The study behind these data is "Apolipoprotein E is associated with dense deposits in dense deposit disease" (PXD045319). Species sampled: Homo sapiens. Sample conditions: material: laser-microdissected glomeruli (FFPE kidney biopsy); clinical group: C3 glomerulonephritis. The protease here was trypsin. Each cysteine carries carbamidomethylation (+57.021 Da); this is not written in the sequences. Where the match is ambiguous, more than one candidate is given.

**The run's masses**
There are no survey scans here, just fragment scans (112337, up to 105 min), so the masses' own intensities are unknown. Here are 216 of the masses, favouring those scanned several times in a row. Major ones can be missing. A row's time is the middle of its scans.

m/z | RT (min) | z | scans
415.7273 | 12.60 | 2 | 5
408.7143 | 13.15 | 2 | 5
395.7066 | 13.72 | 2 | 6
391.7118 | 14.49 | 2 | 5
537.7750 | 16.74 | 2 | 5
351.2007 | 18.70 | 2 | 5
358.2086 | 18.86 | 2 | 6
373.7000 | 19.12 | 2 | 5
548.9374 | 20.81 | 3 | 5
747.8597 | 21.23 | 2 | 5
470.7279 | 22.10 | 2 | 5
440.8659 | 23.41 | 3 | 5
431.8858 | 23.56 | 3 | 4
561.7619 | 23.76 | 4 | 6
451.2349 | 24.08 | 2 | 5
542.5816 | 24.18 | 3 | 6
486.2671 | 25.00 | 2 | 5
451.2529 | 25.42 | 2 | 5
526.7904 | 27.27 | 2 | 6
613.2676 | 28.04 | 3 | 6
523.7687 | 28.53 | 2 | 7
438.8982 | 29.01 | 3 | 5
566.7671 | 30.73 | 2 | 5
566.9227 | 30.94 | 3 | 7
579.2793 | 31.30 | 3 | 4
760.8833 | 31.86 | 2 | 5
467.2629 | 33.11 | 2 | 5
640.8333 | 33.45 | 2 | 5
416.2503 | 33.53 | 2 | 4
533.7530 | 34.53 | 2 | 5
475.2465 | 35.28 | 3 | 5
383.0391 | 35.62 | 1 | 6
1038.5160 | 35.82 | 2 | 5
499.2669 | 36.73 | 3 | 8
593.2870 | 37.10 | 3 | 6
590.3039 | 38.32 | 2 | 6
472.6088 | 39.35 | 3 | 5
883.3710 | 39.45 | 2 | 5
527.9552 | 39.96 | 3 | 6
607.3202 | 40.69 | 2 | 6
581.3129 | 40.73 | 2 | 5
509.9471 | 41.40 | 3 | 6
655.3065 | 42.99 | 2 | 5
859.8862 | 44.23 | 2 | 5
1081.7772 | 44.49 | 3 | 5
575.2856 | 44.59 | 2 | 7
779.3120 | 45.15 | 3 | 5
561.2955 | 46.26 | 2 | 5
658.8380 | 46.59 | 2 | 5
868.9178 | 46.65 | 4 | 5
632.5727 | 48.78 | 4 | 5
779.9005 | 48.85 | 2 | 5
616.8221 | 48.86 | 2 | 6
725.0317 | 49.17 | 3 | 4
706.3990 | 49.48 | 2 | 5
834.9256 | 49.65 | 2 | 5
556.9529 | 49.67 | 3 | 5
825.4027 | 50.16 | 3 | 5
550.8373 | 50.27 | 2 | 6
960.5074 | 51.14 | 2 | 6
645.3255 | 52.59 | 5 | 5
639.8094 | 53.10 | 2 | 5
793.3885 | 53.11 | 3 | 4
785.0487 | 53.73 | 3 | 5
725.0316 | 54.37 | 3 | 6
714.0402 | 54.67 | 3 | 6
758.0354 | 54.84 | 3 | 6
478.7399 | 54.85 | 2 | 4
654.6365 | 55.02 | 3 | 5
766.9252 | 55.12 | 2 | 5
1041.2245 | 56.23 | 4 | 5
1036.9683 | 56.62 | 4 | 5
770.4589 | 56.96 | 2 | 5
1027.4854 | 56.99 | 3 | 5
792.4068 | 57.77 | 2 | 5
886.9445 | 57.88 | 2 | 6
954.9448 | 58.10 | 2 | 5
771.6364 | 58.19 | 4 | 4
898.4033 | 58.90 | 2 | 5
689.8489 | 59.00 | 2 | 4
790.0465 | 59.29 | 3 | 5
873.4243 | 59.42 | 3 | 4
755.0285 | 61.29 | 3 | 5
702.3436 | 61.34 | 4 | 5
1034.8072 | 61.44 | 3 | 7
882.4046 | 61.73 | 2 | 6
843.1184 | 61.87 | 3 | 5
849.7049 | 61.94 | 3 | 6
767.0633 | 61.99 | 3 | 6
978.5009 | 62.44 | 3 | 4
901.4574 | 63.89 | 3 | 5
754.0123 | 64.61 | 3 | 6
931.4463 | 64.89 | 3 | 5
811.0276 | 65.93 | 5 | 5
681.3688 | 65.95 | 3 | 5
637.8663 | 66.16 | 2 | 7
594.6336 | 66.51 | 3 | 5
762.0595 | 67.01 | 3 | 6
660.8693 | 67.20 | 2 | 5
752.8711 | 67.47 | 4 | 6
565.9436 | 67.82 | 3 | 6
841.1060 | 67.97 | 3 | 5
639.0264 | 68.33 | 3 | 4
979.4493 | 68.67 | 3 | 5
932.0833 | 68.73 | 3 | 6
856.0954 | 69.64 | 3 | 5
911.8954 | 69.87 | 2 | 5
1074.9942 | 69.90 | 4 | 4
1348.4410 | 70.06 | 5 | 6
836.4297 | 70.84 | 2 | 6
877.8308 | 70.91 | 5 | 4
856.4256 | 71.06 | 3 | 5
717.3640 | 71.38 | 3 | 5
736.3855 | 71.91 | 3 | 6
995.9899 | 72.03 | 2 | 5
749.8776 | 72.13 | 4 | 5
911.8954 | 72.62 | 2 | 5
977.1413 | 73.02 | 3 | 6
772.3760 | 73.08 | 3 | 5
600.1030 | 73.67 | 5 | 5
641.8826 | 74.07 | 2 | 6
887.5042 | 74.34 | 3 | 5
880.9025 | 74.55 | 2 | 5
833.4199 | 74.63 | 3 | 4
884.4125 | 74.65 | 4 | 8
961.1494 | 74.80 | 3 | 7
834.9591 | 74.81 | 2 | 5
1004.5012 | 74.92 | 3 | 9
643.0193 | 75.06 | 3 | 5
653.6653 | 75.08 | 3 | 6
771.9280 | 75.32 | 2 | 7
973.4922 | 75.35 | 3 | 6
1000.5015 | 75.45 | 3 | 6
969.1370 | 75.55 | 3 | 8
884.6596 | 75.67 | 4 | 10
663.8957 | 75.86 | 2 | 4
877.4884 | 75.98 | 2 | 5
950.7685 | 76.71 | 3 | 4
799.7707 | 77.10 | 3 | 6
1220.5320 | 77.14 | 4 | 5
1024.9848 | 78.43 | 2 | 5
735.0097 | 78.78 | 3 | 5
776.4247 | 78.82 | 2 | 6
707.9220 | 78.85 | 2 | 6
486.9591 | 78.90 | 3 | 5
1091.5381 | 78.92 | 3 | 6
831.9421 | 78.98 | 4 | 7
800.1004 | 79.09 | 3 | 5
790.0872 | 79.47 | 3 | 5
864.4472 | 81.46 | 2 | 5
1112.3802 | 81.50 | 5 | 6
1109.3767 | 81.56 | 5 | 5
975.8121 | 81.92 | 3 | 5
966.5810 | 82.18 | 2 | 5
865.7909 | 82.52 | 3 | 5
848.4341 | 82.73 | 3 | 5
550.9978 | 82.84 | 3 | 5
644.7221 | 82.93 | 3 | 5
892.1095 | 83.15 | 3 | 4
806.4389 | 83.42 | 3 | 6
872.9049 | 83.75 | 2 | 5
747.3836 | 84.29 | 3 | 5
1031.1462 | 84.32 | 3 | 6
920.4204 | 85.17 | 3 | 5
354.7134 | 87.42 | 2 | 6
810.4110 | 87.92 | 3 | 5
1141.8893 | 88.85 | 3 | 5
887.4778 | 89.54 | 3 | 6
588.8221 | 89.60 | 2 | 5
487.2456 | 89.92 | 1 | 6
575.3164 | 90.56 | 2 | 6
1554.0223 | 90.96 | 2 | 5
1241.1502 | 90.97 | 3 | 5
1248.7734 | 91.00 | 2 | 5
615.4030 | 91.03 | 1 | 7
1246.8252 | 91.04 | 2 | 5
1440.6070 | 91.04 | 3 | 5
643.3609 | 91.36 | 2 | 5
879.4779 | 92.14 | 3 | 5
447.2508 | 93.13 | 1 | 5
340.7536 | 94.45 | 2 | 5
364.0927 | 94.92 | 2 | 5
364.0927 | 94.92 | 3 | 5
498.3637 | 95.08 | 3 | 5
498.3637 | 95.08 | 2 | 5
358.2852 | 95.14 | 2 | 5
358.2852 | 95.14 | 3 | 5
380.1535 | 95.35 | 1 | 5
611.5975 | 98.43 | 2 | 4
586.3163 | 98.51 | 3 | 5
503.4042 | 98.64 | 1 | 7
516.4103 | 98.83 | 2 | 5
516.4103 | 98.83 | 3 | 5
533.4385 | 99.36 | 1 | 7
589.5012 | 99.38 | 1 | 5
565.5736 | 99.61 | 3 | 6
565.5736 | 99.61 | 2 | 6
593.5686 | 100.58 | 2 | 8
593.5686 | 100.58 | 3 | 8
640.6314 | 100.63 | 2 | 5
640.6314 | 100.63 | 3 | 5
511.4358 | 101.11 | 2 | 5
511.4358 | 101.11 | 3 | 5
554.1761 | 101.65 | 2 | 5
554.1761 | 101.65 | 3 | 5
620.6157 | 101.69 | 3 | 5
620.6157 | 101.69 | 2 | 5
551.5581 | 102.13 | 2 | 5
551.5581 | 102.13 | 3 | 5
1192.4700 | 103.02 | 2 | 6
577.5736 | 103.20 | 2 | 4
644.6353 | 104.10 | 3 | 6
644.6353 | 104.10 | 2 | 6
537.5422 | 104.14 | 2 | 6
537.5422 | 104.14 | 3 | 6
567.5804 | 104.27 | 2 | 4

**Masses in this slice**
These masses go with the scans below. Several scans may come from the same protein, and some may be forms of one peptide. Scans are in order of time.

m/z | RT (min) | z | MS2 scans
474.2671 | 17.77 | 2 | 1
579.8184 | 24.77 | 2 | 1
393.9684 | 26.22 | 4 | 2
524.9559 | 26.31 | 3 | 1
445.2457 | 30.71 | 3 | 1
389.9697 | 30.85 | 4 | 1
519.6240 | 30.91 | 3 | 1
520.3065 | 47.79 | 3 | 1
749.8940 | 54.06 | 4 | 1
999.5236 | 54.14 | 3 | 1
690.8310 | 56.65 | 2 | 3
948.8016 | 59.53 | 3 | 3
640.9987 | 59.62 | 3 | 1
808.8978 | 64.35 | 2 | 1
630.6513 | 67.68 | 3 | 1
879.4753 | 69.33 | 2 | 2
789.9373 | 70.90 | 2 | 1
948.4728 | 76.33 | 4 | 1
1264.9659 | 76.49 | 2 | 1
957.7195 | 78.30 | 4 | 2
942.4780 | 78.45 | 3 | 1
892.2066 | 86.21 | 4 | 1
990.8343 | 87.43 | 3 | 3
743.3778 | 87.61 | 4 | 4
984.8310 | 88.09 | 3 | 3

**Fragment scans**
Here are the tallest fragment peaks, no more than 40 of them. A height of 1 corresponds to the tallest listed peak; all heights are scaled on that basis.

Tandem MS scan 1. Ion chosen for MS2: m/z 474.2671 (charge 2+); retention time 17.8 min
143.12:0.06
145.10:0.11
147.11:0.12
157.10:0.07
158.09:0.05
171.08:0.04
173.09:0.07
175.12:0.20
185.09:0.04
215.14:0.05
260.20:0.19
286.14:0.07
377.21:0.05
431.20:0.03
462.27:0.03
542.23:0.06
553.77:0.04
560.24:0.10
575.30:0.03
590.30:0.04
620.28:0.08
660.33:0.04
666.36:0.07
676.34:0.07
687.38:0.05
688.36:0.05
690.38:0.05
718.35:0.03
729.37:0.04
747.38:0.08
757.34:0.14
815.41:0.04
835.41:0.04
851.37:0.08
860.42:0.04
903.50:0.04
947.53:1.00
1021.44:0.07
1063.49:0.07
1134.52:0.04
Top hit: TRLDSSIR
Conf.: very likely
Source protein: Ras GTPase-activating-like protein IQGAP1 (IQGAP1, P46940)
Fragment assignments:
- precursor, 947.53
- y1, 175.12
- y1-NH3, 158.09
- y6, 690.38
- b6, 660.33
- y4, 462.27

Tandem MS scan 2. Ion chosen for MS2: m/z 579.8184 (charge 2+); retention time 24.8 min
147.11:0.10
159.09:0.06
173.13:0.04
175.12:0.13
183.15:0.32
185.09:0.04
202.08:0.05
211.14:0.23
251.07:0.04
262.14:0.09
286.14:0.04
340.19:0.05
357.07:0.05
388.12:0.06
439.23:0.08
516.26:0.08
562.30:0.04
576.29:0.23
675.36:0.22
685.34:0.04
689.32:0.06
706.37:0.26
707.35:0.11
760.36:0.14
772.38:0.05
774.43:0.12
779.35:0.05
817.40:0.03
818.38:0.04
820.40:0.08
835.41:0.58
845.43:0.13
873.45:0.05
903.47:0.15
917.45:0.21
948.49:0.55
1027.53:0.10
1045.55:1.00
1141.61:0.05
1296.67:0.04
Top hit: LPLEGNTMRK
Conf.: near certain
Source protein: Nidogen-1 (NID1, P14543)
Fragment assignments:
- y9, 1045.55
- y7, 835.41
- y8, 948.49
- a2, 183.15
- y6, 706.37
- b2, 211.14
- y9-H2O, 1027.53
- y1, 147.11
- internal-PLE, 340.19
- y7-NH3, 818.38
- y7-H2O, 817.40
Probably mixed in: EEM[+15.9949]QSNVEVVHTYR (3+), giving y1 175.12, y3 439.23, y4 576.29, y5 675.36, y6 774.43, y7 903.47

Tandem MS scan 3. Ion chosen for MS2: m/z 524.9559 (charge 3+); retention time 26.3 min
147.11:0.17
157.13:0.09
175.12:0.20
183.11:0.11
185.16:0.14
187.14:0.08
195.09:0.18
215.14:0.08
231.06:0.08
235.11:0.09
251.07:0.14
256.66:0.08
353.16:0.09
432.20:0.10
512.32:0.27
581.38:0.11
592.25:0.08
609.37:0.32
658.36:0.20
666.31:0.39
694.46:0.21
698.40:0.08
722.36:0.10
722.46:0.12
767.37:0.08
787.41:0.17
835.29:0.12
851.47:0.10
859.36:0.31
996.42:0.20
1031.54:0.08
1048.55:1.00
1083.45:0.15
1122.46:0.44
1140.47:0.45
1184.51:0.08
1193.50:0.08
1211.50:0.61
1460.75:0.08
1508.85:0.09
Top hit: IERLPLEGNTM[+15.9949]RK
Conf.: very likely
Source protein: Nidogen-1 (NID1, P14543)
Fragment assignments:
- b5, 609.37
- b4, 512.32
- a6, 694.46
- y6-CH4SO, 658.36
- y1, 147.11
- y7-CH4SO, 787.41
- b6, 722.46
- a5, 581.38
- y6, 722.36
- b4++, 256.66
- a2, 215.14
Probably mixed in: HGSYEDAVHSGALND (3+), giving b2 195.09, b8 859.36, b9 996.42, b10 1083.45, b11 1140.47

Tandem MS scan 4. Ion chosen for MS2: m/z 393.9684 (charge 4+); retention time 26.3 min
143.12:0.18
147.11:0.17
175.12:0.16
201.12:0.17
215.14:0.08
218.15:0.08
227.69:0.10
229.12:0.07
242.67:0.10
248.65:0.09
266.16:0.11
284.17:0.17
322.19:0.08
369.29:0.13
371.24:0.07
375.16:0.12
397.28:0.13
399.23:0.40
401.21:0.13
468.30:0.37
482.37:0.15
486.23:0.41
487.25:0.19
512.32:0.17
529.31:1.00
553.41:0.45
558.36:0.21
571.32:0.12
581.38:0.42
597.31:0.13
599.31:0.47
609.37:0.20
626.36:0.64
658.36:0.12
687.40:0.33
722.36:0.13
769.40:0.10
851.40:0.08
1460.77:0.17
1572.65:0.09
The same neutral mass as scan 3, at another charge and at about the same time. Shared peaks include scan 3's b4, b5, y1 and y6.
Top hit: IERLPLEGNTM[+15.9949]RK
Conf.: near certain
Source protein: Nidogen-1 (NID1, P14543)
Fragment assignments:
- a5, 581.38
- b3, 399.23
- b5, 609.37
- y1, 147.11
- b4, 512.32
- y6, 722.36
- y6-CH4SO, 658.36
- a2, 215.14
- y7, 851.40
- a3, 371.24

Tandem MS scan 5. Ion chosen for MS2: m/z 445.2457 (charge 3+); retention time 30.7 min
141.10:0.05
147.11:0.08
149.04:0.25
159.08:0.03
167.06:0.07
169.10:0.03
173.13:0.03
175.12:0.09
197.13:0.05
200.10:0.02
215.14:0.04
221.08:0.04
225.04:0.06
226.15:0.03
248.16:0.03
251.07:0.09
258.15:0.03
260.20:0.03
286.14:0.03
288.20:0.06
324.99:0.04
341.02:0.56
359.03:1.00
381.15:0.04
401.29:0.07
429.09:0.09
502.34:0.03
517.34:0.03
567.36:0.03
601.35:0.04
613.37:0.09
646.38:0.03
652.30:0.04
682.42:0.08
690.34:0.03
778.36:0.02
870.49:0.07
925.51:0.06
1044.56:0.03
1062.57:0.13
Top hit: ASLHGGEPT[-18.0106]TIIR
Conf.: very likely
Other candidates: ASLHGGEPTT[-18.0106]IIR (long shot)
Source protein: Nidogen-1 (NID1, P14543)
Fragment assignments, taking the likeliest candidate:
- y10, 1062.57
- y1, 175.12
- y6, 682.42
- y3, 401.29
- y9, 925.51
- y2, 288.20
- b7, 652.30
- y5-H2O, 567.36
- y4, 502.34
- b2, 159.08
- y10-H2O, 1044.56

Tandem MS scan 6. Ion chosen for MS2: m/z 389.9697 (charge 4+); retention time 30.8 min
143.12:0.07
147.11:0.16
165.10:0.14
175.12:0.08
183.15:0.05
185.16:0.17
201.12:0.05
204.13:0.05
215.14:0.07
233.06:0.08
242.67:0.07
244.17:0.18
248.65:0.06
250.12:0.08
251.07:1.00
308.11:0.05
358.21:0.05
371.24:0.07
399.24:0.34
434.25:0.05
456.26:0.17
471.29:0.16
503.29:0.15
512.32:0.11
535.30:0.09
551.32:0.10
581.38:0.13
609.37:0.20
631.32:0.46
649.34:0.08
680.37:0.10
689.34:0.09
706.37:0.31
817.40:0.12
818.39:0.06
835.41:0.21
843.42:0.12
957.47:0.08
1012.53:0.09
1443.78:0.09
Compared with scan 4, this peptide measures about 15.99 Da lighter. The peaks in common include scan 4's b3, b4, b5 and y1. Moved by the same mass: scan 4's y6 to 706.37, y7 to 835.41.
Top hit: IERLPLEGNTMRK
Conf.: near certain
Source protein: Nidogen-1 (NID1, P14543)
Fragment assignments:
- b3, 399.24
- y6, 706.37
- y7, 835.41
- b5, 609.37
- y1, 147.11
- a5, 581.38
- y7-H2O, 817.40
- b4, 512.32
- y4, 535.30
- y6-NH3, 689.34
- y12, 1443.78
- y5, 649.34
- a3, 371.24
- a2, 215.14
- y7-NH3, 818.39
- y3, 434.25
Probably mixed in: VINYEEFKK (3+), giving y4 551.32, y5 680.37, y6 843.42, y7 957.47

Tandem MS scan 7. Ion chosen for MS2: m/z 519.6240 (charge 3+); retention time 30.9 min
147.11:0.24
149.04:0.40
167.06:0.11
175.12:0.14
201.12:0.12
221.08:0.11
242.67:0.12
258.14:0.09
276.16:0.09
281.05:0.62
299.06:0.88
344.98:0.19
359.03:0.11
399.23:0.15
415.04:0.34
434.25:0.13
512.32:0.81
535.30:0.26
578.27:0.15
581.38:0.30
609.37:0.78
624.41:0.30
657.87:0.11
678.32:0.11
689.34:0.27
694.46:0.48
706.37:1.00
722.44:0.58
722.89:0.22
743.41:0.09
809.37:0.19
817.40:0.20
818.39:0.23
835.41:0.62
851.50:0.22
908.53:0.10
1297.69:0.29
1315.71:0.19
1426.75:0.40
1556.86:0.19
Same neutral mass as scan 6, in a different charge state and at about the same time. The peaks in common include scan 6's b3, b4, b5, y1, y3, y4, y6 and y7.
Top hit: IERLPLEGNTMRK
Conf.: near certain
Source protein: Nidogen-1 (NID1, P14543)
Fragment assignments:
- y6, 706.37
- b4, 512.32
- b5, 609.37
- y7, 835.41
- y12-NH3, 1426.75
- a5, 581.38
- y6-NH3, 689.34
- y4, 535.30
- y1, 147.11
- y7-NH3, 818.39
- b7, 851.50
- y7-H2O, 817.40
- precursor, 1556.86
- b3, 399.23
- y3, 434.25
- y11++, 657.87
- b8, 908.53

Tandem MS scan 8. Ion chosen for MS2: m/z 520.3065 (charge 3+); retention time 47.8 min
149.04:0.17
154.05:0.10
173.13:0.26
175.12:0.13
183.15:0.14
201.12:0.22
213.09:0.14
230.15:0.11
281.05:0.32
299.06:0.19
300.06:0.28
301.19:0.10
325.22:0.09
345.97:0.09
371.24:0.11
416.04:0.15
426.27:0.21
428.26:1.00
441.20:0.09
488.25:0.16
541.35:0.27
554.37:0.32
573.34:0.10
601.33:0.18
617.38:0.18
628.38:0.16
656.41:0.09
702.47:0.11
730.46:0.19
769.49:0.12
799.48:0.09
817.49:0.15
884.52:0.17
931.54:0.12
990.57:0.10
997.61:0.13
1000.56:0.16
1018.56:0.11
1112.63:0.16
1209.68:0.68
Top hit: ILRYALSNSIGPVR
Conf.: near certain
Source protein: Nidogen-1 (NID1, P14543)
Fragment assignments:
- y4, 428.26
- y5, 541.35
- b6, 730.46
- b5, 617.38
- b9-H2O, 1000.56
- y6, 628.38
- b7, 817.49
- y1, 175.12
- b8, 931.54
- a6, 702.47
- b9, 1018.56
- y3, 371.24
- a9, 990.57
- b7-H2O, 799.48

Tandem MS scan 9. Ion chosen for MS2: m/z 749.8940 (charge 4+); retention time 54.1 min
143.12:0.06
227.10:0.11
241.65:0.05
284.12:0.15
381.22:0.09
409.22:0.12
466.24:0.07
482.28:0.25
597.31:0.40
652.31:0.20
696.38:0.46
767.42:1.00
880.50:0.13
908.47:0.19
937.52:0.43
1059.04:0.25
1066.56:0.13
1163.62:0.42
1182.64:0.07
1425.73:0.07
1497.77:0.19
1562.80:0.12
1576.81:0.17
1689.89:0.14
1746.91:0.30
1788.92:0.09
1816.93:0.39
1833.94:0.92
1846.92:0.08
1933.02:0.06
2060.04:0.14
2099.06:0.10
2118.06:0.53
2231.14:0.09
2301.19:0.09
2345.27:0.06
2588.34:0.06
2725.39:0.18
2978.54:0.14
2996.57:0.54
Relative to scan 5, the neutral mass is about 1662.83 Da heavier. Shared peaks include scan 5's b7. Shifted by that mass: that scan's y6 to 2345.27 (y22 here), y9 to 2588.34 (y25 here), y10 to 2725.39 (y26 here).
Top hit: ASLHGGEPTTIIRQDLGSPEGIAVDHLGR
Conf.: near certain
Source protein: Nidogen-1 (NID1, P14543)
Fragment assignments:
- y7, 767.42
- b18, 1833.94
- precursor, 2996.57
- y6, 696.38
- y9, 937.52
- y11, 1163.62
- y5, 597.31
- b18-NH3, 1816.93
- b17, 1746.91
- y4, 482.28
- b21++, 1059.04
- b7, 652.31
- b18-H2O++, 908.47
- y26, 2725.39
- b15, 1576.81
- internal-GEP, 284.12
- b20, 2060.04
- b16, 1689.89
- y8, 880.50
- y10, 1066.56
- b4, 409.22
- internal-EP, 227.10
- b21-H2O, 2099.06
- b23, 2301.19
- a4, 381.22
- b5, 466.24
- y18, 1933.02
- y25, 2588.34
- y22, 2345.27
- y4++, 241.65

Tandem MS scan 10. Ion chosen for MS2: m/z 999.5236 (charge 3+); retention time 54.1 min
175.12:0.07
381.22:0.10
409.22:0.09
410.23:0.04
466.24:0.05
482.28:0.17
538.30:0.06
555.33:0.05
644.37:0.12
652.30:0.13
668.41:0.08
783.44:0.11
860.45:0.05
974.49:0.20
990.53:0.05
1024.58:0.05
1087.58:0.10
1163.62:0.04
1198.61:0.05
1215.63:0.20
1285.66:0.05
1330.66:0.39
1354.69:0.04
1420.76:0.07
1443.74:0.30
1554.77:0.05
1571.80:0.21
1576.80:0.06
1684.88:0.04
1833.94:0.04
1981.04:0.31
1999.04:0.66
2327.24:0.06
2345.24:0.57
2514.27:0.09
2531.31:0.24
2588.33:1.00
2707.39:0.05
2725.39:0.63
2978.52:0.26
The same neutral mass as scan 9, at another charge and at about the same time. Recurring here: scan 9's b7, b15, b18, y4, y11, y22, y25 and y26.
Top hit: ASLHGGEPTTIIRQDLGSPEGIAVDHLGR
Conf.: very likely
Source protein: Nidogen-1 (NID1, P14543)
Fragment assignments:
- y25, 2588.33
- y26, 2725.39
- y22, 2345.24
- b14-H2O, 1443.74
- y24, 2531.31
- y4, 482.28
- b7, 652.30
- a4, 381.22
- y24-NH3, 2514.27
- b4, 409.22
- y14, 1420.76
- y1, 175.12
- y22-H2O, 2327.24
- b15, 1576.80
- y26-H2O, 2707.39
- b5, 466.24
- y25-H2O++, 1285.66
- y11, 1163.62
- y26-NH3++, 1354.69
- b18, 1833.94

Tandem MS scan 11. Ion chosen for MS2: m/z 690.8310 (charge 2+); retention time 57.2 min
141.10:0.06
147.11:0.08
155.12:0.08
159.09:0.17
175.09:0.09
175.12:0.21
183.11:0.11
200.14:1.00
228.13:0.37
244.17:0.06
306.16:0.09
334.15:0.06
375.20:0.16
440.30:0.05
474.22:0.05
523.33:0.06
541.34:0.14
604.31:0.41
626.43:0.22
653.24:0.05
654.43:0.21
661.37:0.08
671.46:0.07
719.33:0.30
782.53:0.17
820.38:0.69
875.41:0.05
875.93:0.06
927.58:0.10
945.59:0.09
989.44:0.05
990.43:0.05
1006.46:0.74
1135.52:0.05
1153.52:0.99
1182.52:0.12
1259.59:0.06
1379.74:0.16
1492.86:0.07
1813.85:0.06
Top hit: NIFWTDSNLDR
Conf.: near certain
Source protein: Nidogen-1 (NID1, P14543)
Fragment assignments:
- a2, 200.14
- y9, 1153.52
- y8, 1006.46
- y7, 820.38
- y5, 604.31
- b2, 228.13
- y6, 719.33
- y1, 175.12
- imm. W, 159.09
- b3, 375.20
- internal-FW-CO, 306.16
- internal-FW, 334.15
- y9-H2O, 1135.52
- y8-NH3, 989.44

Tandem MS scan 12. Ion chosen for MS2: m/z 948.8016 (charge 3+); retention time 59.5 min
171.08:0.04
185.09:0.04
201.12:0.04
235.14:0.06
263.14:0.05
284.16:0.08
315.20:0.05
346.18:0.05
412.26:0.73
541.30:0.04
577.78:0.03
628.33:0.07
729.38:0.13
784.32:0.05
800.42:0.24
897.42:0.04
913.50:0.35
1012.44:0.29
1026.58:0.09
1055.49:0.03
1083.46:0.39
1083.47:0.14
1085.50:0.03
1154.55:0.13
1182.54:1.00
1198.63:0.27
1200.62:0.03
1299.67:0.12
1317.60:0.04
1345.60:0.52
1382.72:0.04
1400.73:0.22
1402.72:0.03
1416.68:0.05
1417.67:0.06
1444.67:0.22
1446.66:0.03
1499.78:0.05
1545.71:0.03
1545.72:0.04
Top hit: FYDRSDIDAVYVTTN[+0.9840]GIIATSEPPAK
Conf.: very likely
Source protein: Nidogen-1 (NID1, P14543)
Fragment assignments:
- b10, 1182.54
- y4, 412.26
- b11, 1345.60
- y9, 913.50
- b8, 1012.44
- y12, 1198.63
- y8, 800.42
- b12, 1444.67
- y14, 1400.73
- b9, 1083.47
- y7, 729.38
- a10, 1154.55
- y13, 1299.67
- y10, 1026.58
- y6, 628.33
- internal-VY-CO, 235.14
- y15, 1499.78
- y3, 315.20
- a12, 1416.68
- b6, 784.32
- internal-VY, 263.14
- b13, 1545.72
- y5, 541.30
- a11, 1317.60
- y2-NH3, 201.12
- b7, 897.42
- y14-H2O, 1382.72

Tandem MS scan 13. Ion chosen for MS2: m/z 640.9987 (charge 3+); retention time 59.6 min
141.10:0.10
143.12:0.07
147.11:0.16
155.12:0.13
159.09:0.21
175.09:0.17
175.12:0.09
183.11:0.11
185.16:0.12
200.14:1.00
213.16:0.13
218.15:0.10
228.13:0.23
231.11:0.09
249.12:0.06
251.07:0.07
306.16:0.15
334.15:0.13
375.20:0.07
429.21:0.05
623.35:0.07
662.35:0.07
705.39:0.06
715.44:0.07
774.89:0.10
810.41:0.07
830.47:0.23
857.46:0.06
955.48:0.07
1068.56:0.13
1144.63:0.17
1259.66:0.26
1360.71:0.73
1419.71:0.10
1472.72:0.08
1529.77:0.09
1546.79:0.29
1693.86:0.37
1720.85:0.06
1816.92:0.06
Relative to scan 11, the neutral mass is about 540.33 Da heavier. The peaks in common include scan 11's b2 and b3. Moved by the same mass: that scan's y1 to 715.44 (y6 here), y5 to 1144.63 (y10 here), y6 to 1259.66 (y11 here), y7 to 1360.71 (y12 here), y8 to 1546.79 (y13 here).
Top hit: NIFWTDSNLDRIEVAK
Conf.: near certain
Source protein: Nidogen-1 (NID1, P14543)
Fragment assignments:
- a2, 200.14
- y12, 1360.71
- y14, 1693.86
- y13, 1546.79
- y11, 1259.66
- b2, 228.13
- y7, 830.47
- imm. W, 159.09
- y10, 1144.63
- y1, 147.11
- internal-FW-CO, 306.16
- internal-FW, 334.15
- y2, 218.15
- y13-NH3, 1529.77
- b3, 375.20
- y6, 715.44

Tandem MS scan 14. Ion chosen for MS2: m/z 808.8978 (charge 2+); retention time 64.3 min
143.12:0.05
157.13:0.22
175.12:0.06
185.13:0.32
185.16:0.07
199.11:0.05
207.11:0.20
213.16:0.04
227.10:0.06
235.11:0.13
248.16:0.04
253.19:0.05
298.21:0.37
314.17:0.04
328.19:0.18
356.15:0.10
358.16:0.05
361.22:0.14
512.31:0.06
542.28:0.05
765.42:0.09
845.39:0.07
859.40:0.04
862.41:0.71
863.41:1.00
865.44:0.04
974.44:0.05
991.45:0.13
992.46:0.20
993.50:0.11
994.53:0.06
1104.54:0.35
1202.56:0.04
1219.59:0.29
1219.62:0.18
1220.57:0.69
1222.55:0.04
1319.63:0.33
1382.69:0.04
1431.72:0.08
Top hit: SFYPEEVSSMVLTK
Conf.: very likely
Source protein: Heat shock cognate 71 kDa protein (HSPA8, P11142)
Fragment assignments:
- a2, 207.11
- y11, 1219.62
- b2, 235.11
- y7, 765.42
- y2, 248.16
- y12, 1382.69
Probably mixed in: AILVDLEPGTMDSVR (2+), giving y1 175.12, b2 185.13, b3 298.21, y3 361.22, b5 512.31, y8 862.41, y9 991.45, y10 1104.54, y13 1431.72

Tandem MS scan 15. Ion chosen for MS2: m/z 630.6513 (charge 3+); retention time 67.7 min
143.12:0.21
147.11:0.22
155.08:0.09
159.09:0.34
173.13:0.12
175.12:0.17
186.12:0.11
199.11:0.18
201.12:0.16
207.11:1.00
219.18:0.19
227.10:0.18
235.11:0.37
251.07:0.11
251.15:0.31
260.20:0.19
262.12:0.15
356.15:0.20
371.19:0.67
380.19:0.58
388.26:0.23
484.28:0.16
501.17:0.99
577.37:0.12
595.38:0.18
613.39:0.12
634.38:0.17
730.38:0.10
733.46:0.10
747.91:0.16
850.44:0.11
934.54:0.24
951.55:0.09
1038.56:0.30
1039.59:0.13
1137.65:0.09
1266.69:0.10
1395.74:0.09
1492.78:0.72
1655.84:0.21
Relative to scan 14, the neutral mass is about 273.15 Da heavier. Recurring here: scan 14's b2. Moved by the same mass: that scan's y7 to 1038.56 (y9 here), y11 to 1492.78 (y13 here), y12 to 1655.84 (y14 here).
Top hit: SFYPEEVSSMVLTK[+14.0157]MK
Conf.: likely
Other candidates: SFYPEEVSSMVLTKMK[+14.0157] (long shot)
Source protein: Heat shock cognate 71 kDa protein (HSPA8, P11142), if the peptide is right
Fragment assignments, taking the likeliest candidate:
- a2, 207.11
- y13, 1492.78
- b2, 235.11
- y9, 1038.56
- y1, 147.11
- y14, 1655.84
- internal-PEE, 356.15
- y5, 634.38
- y11, 1266.69
- y6, 733.46
- y10, 1137.65
- y8, 951.55
- y12, 1395.74

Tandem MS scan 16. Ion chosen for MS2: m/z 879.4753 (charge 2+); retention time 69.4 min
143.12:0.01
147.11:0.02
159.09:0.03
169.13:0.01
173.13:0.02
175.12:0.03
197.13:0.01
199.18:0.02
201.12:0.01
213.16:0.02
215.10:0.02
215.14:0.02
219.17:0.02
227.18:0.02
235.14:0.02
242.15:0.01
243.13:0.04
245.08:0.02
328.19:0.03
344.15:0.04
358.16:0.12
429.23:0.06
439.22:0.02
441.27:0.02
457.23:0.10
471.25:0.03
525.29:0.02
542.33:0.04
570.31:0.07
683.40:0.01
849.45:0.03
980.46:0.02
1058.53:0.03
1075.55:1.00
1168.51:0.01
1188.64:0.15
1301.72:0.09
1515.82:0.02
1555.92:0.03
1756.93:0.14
Top hit: LEDVLIPEQQFTLGR
Conf.: near certain
Source protein: Tyrosine-protein kinase receptor TYRO3 (TYRO3, Q06418)
Fragment assignments:
- y9, 1075.55
- y10, 1188.64
- b3, 358.16
- b4, 457.23
- y11, 1301.72
- b5, 570.31
- a4, 429.23
- b2, 243.13
- internal-EDV, 344.15
- internal-DVL, 328.19
- y9-NH3, 1058.53
- y1, 175.12
- internal-DVLI, 441.27
- internal-LI, 227.18
- internal-LI-CO, 199.18
- internal-DV, 215.10
- internal-VL, 213.16
- y13, 1515.82
- b4-H2O, 439.22
- internal-ED, 245.08
- a2, 215.14
- b6, 683.40

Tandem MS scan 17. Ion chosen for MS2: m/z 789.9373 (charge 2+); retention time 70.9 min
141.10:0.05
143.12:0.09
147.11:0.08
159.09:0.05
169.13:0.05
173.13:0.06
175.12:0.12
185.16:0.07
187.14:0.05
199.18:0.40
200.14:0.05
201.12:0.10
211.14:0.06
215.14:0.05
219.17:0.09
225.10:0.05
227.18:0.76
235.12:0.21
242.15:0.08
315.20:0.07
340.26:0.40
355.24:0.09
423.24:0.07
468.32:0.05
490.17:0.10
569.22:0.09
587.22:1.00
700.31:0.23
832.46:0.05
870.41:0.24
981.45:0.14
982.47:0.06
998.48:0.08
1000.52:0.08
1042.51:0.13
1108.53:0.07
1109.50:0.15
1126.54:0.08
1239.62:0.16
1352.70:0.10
Top hit: LLLLQQGLLPHSSC
Conf.: near certain
Source protein: Tyrosine-protein kinase receptor TYRO3 (TYRO3, Q06418)
Fragment assignments:
- y5, 587.22
- b2, 227.18
- a2, 199.18
- b3, 340.26
- y8, 870.41
- y6, 700.31
- internal-PH, 235.12
- y11, 1239.62
- y10-NH3, 1109.50
- y9-NH3, 981.45
- y4, 490.17
- y12, 1352.70
- internal-LLQ, 355.24
- y5-H2O, 569.22
- internal-LQ, 242.15
- y10, 1126.54
- y10-H2O, 1108.53
- internal-LP, 211.14
- internal-LLLQ, 468.32
- internal-HS, 225.10

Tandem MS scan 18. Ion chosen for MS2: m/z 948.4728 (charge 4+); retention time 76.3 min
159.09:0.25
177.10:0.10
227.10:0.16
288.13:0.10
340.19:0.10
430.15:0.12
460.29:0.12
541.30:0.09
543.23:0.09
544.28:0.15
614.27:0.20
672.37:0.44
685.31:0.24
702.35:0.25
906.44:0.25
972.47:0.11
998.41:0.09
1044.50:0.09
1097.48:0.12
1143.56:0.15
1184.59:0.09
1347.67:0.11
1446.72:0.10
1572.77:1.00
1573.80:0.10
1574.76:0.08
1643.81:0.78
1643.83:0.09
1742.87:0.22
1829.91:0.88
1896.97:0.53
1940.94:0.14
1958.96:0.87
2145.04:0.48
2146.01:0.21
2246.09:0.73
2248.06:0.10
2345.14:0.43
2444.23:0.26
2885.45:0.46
Top hit: GFPEISFQPSSAVVVTWESVAPYQGPSRDPDQKGK
Conf.: very likely
Source protein: Nidogen-1 (NID1, P14543)
Fragment assignments:
- y14, 1572.77
- y17, 1829.91
- y18, 1958.96
- y15, 1643.81
- y20, 2246.09
- y19, 2145.04
- y27, 2885.45
- y6, 672.37
- y21, 2345.14
- y22, 2444.23
- imm. W, 159.09
- b8, 906.44
- internal-PEISFQ, 702.35
- y16, 1742.87
- internal-PE, 227.10
- b5, 544.28
- y18-H2O, 1940.94
- y4, 460.29
- b13, 1347.67
- internal-PEI, 340.19
- b14, 1446.72
- internal-TW, 288.13
- a2, 177.10
- y11, 1184.59
- internal-PSSAVV, 541.30

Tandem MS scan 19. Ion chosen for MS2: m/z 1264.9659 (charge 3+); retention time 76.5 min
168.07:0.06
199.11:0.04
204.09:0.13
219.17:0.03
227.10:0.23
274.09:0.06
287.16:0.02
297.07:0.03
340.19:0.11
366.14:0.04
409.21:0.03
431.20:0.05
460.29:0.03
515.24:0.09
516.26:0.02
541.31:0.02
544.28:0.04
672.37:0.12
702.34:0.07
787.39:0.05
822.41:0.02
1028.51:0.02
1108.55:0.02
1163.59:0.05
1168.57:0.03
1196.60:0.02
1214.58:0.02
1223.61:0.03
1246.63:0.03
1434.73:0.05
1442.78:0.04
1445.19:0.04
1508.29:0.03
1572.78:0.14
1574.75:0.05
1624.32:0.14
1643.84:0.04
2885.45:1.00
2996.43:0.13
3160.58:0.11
Top hit: GFPEISFQPSSAVVVTWESVAPYQGPSRDPDQKGK with an M+2 precursor
Conf.: very likely
Source protein: Nidogen-1 (NID1, P14543)
Fragment assignments:
- y27, 2885.45
- internal-PE, 227.10
- y30++, 1624.32
- y14, 1572.78
- y28-NH3, 2996.43
- y6, 672.37
- internal-PEI, 340.19
- y29, 3160.58
- internal-PEISFQ, 702.34
- y27-NH3++, 1434.73
- y7, 787.39
- b4, 431.20
- b5, 544.28
- internal-PE-CO, 199.11
- y15, 1643.84
- y4, 460.29
- y15++, 822.41

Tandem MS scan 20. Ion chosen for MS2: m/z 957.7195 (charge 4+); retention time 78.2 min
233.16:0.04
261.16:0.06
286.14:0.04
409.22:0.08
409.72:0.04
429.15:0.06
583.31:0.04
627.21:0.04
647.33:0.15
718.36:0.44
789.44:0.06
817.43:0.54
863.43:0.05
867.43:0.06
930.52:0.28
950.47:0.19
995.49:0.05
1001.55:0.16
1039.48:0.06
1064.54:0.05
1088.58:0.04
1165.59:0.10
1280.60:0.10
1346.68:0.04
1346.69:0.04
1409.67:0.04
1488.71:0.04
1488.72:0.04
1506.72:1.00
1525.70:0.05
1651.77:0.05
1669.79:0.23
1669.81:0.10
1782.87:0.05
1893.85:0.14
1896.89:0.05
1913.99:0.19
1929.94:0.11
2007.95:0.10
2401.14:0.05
Top hit: RNTFQAVLASSDSSSYAIFLYPEDGLQFHTTFSK
Conf.: very likely
Source protein: Nidogen-1 (NID1, P14543)
Fragment assignments:
- y13, 1506.72
- b7, 817.43
- b6, 718.36
- b8, 930.52
- y14, 1669.79
- b9, 1001.55
- b5, 647.33
- y16, 1929.94
- y10, 1165.59
- b7++, 409.22
- a7, 789.44
- internal-IF, 261.16
- y7, 867.43
- y8, 995.49
- y15, 1782.87
- b22-H2O, 2401.14
- y14-H2O, 1651.77
- b10, 1088.58
- y12, 1409.67
- internal-DGL, 286.14
- y5, 583.31
- y13-H2O, 1488.71
- internal-IF-CO, 233.16

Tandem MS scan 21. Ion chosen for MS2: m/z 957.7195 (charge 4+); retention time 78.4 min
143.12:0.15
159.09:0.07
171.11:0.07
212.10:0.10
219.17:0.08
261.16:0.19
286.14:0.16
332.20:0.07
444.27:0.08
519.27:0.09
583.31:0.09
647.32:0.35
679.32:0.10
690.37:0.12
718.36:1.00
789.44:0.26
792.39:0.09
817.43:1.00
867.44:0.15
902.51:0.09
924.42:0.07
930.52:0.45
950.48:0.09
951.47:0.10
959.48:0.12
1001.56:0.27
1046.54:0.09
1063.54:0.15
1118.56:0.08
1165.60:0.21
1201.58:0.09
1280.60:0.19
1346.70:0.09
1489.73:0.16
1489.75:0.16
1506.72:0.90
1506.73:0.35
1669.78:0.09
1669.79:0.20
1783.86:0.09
Same precursor as scan 20 and at about the same time. Recurring here: that scan's b7, b8, b9, y5, y7, y10, y13 and y14.
Top hit: RNTFQAVLASSDSSSYAIFLYPEDGLQFHTTFSK
Conf.: very likely
Source protein: Nidogen-1 (NID1, P14543)
Fragment assignments:
- b6, 718.36
- b7, 817.43
- y13, 1506.72
- b8, 930.52
- b5, 647.32
- b9, 1001.56
- a7, 789.44
- y10, 1165.60
- y14, 1669.79
- internal-IF, 261.16
- internal-DGL, 286.14
- y7, 867.44
- internal-AV-CO, 143.12
- a6, 690.37
- b22-NH3++, 1201.58
- b4, 519.27
- y5, 583.31
- internal-AV, 171.11
- internal-AIF, 332.20

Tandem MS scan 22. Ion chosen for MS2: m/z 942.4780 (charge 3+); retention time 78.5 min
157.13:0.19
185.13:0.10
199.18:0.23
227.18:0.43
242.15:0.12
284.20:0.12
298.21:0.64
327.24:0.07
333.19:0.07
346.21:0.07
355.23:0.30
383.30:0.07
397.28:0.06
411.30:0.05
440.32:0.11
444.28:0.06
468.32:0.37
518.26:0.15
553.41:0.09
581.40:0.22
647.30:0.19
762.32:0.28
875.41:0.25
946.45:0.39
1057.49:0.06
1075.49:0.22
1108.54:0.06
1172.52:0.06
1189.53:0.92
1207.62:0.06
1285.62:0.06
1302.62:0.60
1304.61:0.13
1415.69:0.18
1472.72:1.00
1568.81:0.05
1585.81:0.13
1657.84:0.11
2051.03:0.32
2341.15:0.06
Top hit: unidentified

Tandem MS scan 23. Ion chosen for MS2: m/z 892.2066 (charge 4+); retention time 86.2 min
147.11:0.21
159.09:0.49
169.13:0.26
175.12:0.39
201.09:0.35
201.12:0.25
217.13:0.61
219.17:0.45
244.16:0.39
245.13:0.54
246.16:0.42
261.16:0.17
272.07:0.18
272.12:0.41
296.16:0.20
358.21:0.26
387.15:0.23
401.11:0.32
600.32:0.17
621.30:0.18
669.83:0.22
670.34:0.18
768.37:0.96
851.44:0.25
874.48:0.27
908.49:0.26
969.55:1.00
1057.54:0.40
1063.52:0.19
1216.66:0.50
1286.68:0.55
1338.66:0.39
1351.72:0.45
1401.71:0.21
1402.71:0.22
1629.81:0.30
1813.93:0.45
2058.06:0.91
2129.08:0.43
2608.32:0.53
Top hit: ESHPGLFPPTFGAVAPFLADLDTTDGLGK[+14.0157]VYYR
Conf.: long shot
Source protein: Nidogen-1 (NID1, P14543), if the peptide is right
Fragment assignments:
- y8, 969.55
- b7, 768.37
- y18, 2058.06
- internal-FP-CO, 217.13
- y11, 1286.68
- internal-FP, 245.13
- y16, 1813.93
- y19, 2129.08
- b13, 1338.66
- y1, 175.12
- y14, 1629.81
- internal-LFP, 358.21
- b13++, 669.83
- y12 M+1, 1402.71
- y12, 1401.71
- internal-PPT, 296.16
- b10, 1063.52
- b6, 621.30
- y4, 600.32
- internal-LF, 261.16

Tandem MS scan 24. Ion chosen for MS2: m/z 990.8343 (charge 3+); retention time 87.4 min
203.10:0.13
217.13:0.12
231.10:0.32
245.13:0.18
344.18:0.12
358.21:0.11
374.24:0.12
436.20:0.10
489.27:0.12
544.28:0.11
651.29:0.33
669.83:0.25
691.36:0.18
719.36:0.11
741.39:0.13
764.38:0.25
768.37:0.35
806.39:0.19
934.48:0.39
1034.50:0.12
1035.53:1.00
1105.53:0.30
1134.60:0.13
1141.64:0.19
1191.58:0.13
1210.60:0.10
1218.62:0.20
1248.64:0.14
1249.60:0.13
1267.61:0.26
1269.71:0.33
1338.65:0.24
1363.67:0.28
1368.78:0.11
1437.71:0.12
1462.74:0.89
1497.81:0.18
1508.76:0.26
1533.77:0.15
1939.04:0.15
Top hit: ESHPGLFPPTFGAVAPFLADLDTTDGLGK
Conf.: very likely
Source protein: Nidogen-1 (NID1, P14543)
Fragment assignments:
- y14, 1462.74
- b7, 768.37
- y11, 1105.53
- b15, 1508.76
- b12, 1267.61
- b13++, 669.83
- b13, 1338.65
- y12, 1218.62
- y8, 806.39
- y7, 691.36
- internal-FP, 245.13
- y15, 1533.77
- b12-H2O, 1249.60
- internal-TT, 203.10
- b14, 1437.71
- y10, 1034.50
- internal-FP-CO, 217.13
- y4, 374.24
- y5, 489.27
- b14++, 719.36
- internal-LFP, 358.21
- internal-PFLAD, 544.28
- b11, 1210.60

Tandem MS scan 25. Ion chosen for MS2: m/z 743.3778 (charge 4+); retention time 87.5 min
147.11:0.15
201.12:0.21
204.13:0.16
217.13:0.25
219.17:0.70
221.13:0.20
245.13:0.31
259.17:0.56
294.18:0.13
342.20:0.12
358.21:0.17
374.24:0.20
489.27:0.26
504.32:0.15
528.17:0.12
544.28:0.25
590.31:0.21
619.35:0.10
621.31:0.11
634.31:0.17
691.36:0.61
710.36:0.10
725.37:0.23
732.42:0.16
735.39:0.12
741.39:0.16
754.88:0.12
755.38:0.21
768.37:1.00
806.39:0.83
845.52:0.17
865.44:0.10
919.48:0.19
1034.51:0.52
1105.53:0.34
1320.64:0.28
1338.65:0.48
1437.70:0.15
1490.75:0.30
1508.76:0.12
Same neutral mass as scan 24, in a different charge state and at about the same time. Recurring here: that scan's b14, b15, y4, y5, y7, y8, y10 and y11.
Top hit: ESHPGLFPPTFGAVAPFLADLDTTDGLGK
Conf.: near certain
Source protein: Nidogen-1 (NID1, P14543)
Fragment assignments:
- b7, 768.37
- y8, 806.39
- y7, 691.36
- y10, 1034.51
- b13, 1338.65
- y11, 1105.53
- internal-FP, 245.13
- b15-H2O, 1490.75
- b13-H2O, 1320.64
- y5, 489.27
- y11-H2O++, 544.28
- internal-FP-CO, 217.13
- b15++ M+1, 755.38
- y6, 590.31
- y4, 374.24
- y9, 919.48
- b12++, 634.31
- internal-LFP, 358.21
- y2, 204.13
- b14, 1437.70
- y1, 147.11
- b15++, 754.88
- b15, 1508.76
- b6, 621.31
- b14-H2O++, 710.36
- b8, 865.44

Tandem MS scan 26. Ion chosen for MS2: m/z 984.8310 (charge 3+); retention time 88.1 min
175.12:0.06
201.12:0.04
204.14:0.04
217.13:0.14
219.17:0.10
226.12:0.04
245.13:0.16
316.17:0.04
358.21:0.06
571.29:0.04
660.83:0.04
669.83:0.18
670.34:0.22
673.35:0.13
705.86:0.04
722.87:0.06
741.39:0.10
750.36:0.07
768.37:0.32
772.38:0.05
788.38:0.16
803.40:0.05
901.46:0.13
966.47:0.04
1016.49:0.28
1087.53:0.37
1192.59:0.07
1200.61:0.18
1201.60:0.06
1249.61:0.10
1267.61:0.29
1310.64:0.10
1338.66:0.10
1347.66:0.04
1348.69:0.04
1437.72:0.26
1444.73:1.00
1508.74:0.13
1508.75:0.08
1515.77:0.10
Top hit: ESHPGLFPPTFGAVAPFLADLDTTD[-18.0106]GLGK
Conf.: long shot
Other candidates: ESHPGLFPPTFGAVAPFLADLDT[-18.0106]TDGLGK (long shot); ESHPGLFPPTFGAVAPFLADLDTT[-18.0106]DGLGK (long shot)
Source protein: Nidogen-1 (NID1, P14543), if the peptide is right
Fragment assignments, taking the likeliest candidate:
- y14, 1444.73
- y11, 1087.53
- b7, 768.37
- b12, 1267.61
- y10, 1016.49
- b14, 1437.72
- y12, 1200.61
- b13++, 669.83
- y8, 788.38
- internal-FP, 245.13
- internal-FP-CO, 217.13
- y9, 901.46
- y7, 673.35
- b12-H2O, 1249.61
- y15, 1515.77
- b13, 1338.66
- b15, 1508.75
- b11-H2O, 1192.59
- b7-H2O, 750.36
- y14++, 722.87
- internal-LFP, 358.21
- b16++, 803.40
- internal-PPTFGA, 571.29
- b13-H2O++, 660.83
- y2, 204.14
- y13, 1347.66
- internal-APF, 316.17

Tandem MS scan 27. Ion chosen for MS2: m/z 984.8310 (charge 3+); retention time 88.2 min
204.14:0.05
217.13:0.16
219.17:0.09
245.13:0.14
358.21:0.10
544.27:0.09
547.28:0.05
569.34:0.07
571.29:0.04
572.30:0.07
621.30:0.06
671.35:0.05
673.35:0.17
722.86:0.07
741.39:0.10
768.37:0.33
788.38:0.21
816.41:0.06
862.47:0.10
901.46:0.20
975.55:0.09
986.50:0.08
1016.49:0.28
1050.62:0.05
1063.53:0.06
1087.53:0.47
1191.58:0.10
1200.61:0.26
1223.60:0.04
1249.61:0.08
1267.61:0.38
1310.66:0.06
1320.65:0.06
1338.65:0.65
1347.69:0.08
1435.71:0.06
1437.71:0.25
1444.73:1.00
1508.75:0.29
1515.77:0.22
Top hit: ESHPGLFPPTFGAVAPFLADLDTTD[-18.0106]GLGK
Conf.: toss-up
Other candidates: ESHPGLFPPTFGAVAPFLADLDTT[-18.0106]DGLGK (long shot); ESHPGLFPPTFGAVAPFLADLDT[-18.0106]TDGLGK (long shot)
Source protein: Nidogen-1 (NID1, P14543)
Fragment assignments, taking the likeliest candidate:
- y14, 1444.73
- b13, 1338.65
- y11, 1087.53
- b12, 1267.61
- b7, 768.37
- b15, 1508.75
- y10, 1016.49
- y12, 1200.61
- b14, 1437.71
- y15, 1515.77
- y8, 788.38
- y9, 901.46
- y7, 673.35
- internal-FP-CO, 217.13
- internal-FP, 245.13
- internal-LFP, 358.21
- y11++, 544.27
- b12-H2O, 1249.61
- y13, 1347.69
- y14++, 722.86
- y6, 572.30
- b13-H2O, 1320.65
- b10, 1063.53
- b6, 621.30
- a13, 1310.66
- y2, 204.14
- internal-PPTFGA, 571.29

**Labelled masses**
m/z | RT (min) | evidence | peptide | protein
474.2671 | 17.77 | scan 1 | TRLDSSIR | IQGAP1
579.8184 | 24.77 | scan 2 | LPLEGNTMRK | NID1
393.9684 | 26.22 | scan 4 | IERLPLEGNTM[+15.9949]RK | NID1
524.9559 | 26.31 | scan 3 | IERLPLEGNTM[+15.9949]RK | NID1
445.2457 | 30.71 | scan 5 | ASLHGGEPT[-18.0106]TIIR (site uncertain) | NID1
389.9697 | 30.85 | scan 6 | IERLPLEGNTMRK | NID1
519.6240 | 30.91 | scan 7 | IERLPLEGNTMRK | NID1
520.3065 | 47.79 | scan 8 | ILRYALSNSIGPVR | NID1
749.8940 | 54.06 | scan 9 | ASLHGGEPTTIIRQDLGSPEGIAVDHLGR | NID1
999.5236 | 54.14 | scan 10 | ASLHGGEPTTIIRQDLGSPEGIAVDHLGR | NID1
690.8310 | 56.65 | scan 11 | NIFWTDSNLDR | NID1
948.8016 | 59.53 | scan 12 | FYDRSDIDAVYVTTN[+0.9840]GIIATSEPPAK | NID1
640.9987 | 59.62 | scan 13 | NIFWTDSNLDRIEVAK | NID1
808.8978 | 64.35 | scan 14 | SFYPEEVSSMVLTK | HSPA8
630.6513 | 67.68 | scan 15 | SFYPEEVSSMVLTK[+14.0157]MK (uncertain) | HSPA8, if the peptide is right
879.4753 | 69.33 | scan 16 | LEDVLIPEQQFTLGR | TYRO3
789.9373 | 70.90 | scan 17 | LLLLQQGLLPHSSC | TYRO3
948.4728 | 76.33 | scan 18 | GFPEISFQPSSAVVVTWESVAPYQGPSRDPDQKGK | NID1
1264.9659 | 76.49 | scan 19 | GFPEISFQPSSAVVVTWESVAPYQGPSRDPDQKGK with an M+2 precursor | NID1
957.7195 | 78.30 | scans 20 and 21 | RNTFQAVLASSDSSSYAIFLYPEDGLQFHTTFSK | NID1
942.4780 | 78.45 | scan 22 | unlabelled | -
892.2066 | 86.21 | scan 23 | ESHPGLFPPTFGAVAPFLADLDTTDGLGK[+14.0157]VYYR (only a guess) | NID1, if the peptide is right
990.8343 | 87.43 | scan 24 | ESHPGLFPPTFGAVAPFLADLDTTDGLGK | NID1
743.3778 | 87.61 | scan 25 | ESHPGLFPPTFGAVAPFLADLDTTDGLGK | NID1
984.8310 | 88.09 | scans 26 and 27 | ESHPGLFPPTFGAVAPFLADLDTTD[-18.0106]GLGK (site uncertain) | NID1

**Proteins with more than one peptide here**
- Scans 2, 3, 4, 5, 6, 7, 8, 9, 10, 11, 12, 13, 18, 19, 20, 21, 24, 25 and 27: 11 peptides of Nidogen-1 (NID1, P14543). These scans cover residues 65-119, 141-209, 648-661, 954-966 and 1005-1049 of its 1247 residues. Scans 23 and 26 may belong here too.
- Scans 16 and 17: 2 peptides of Tyrosine-protein kinase receptor TYRO3 (TYRO3, Q06418). These scans cover residues 508-522 and 877-890 of its 890 residues.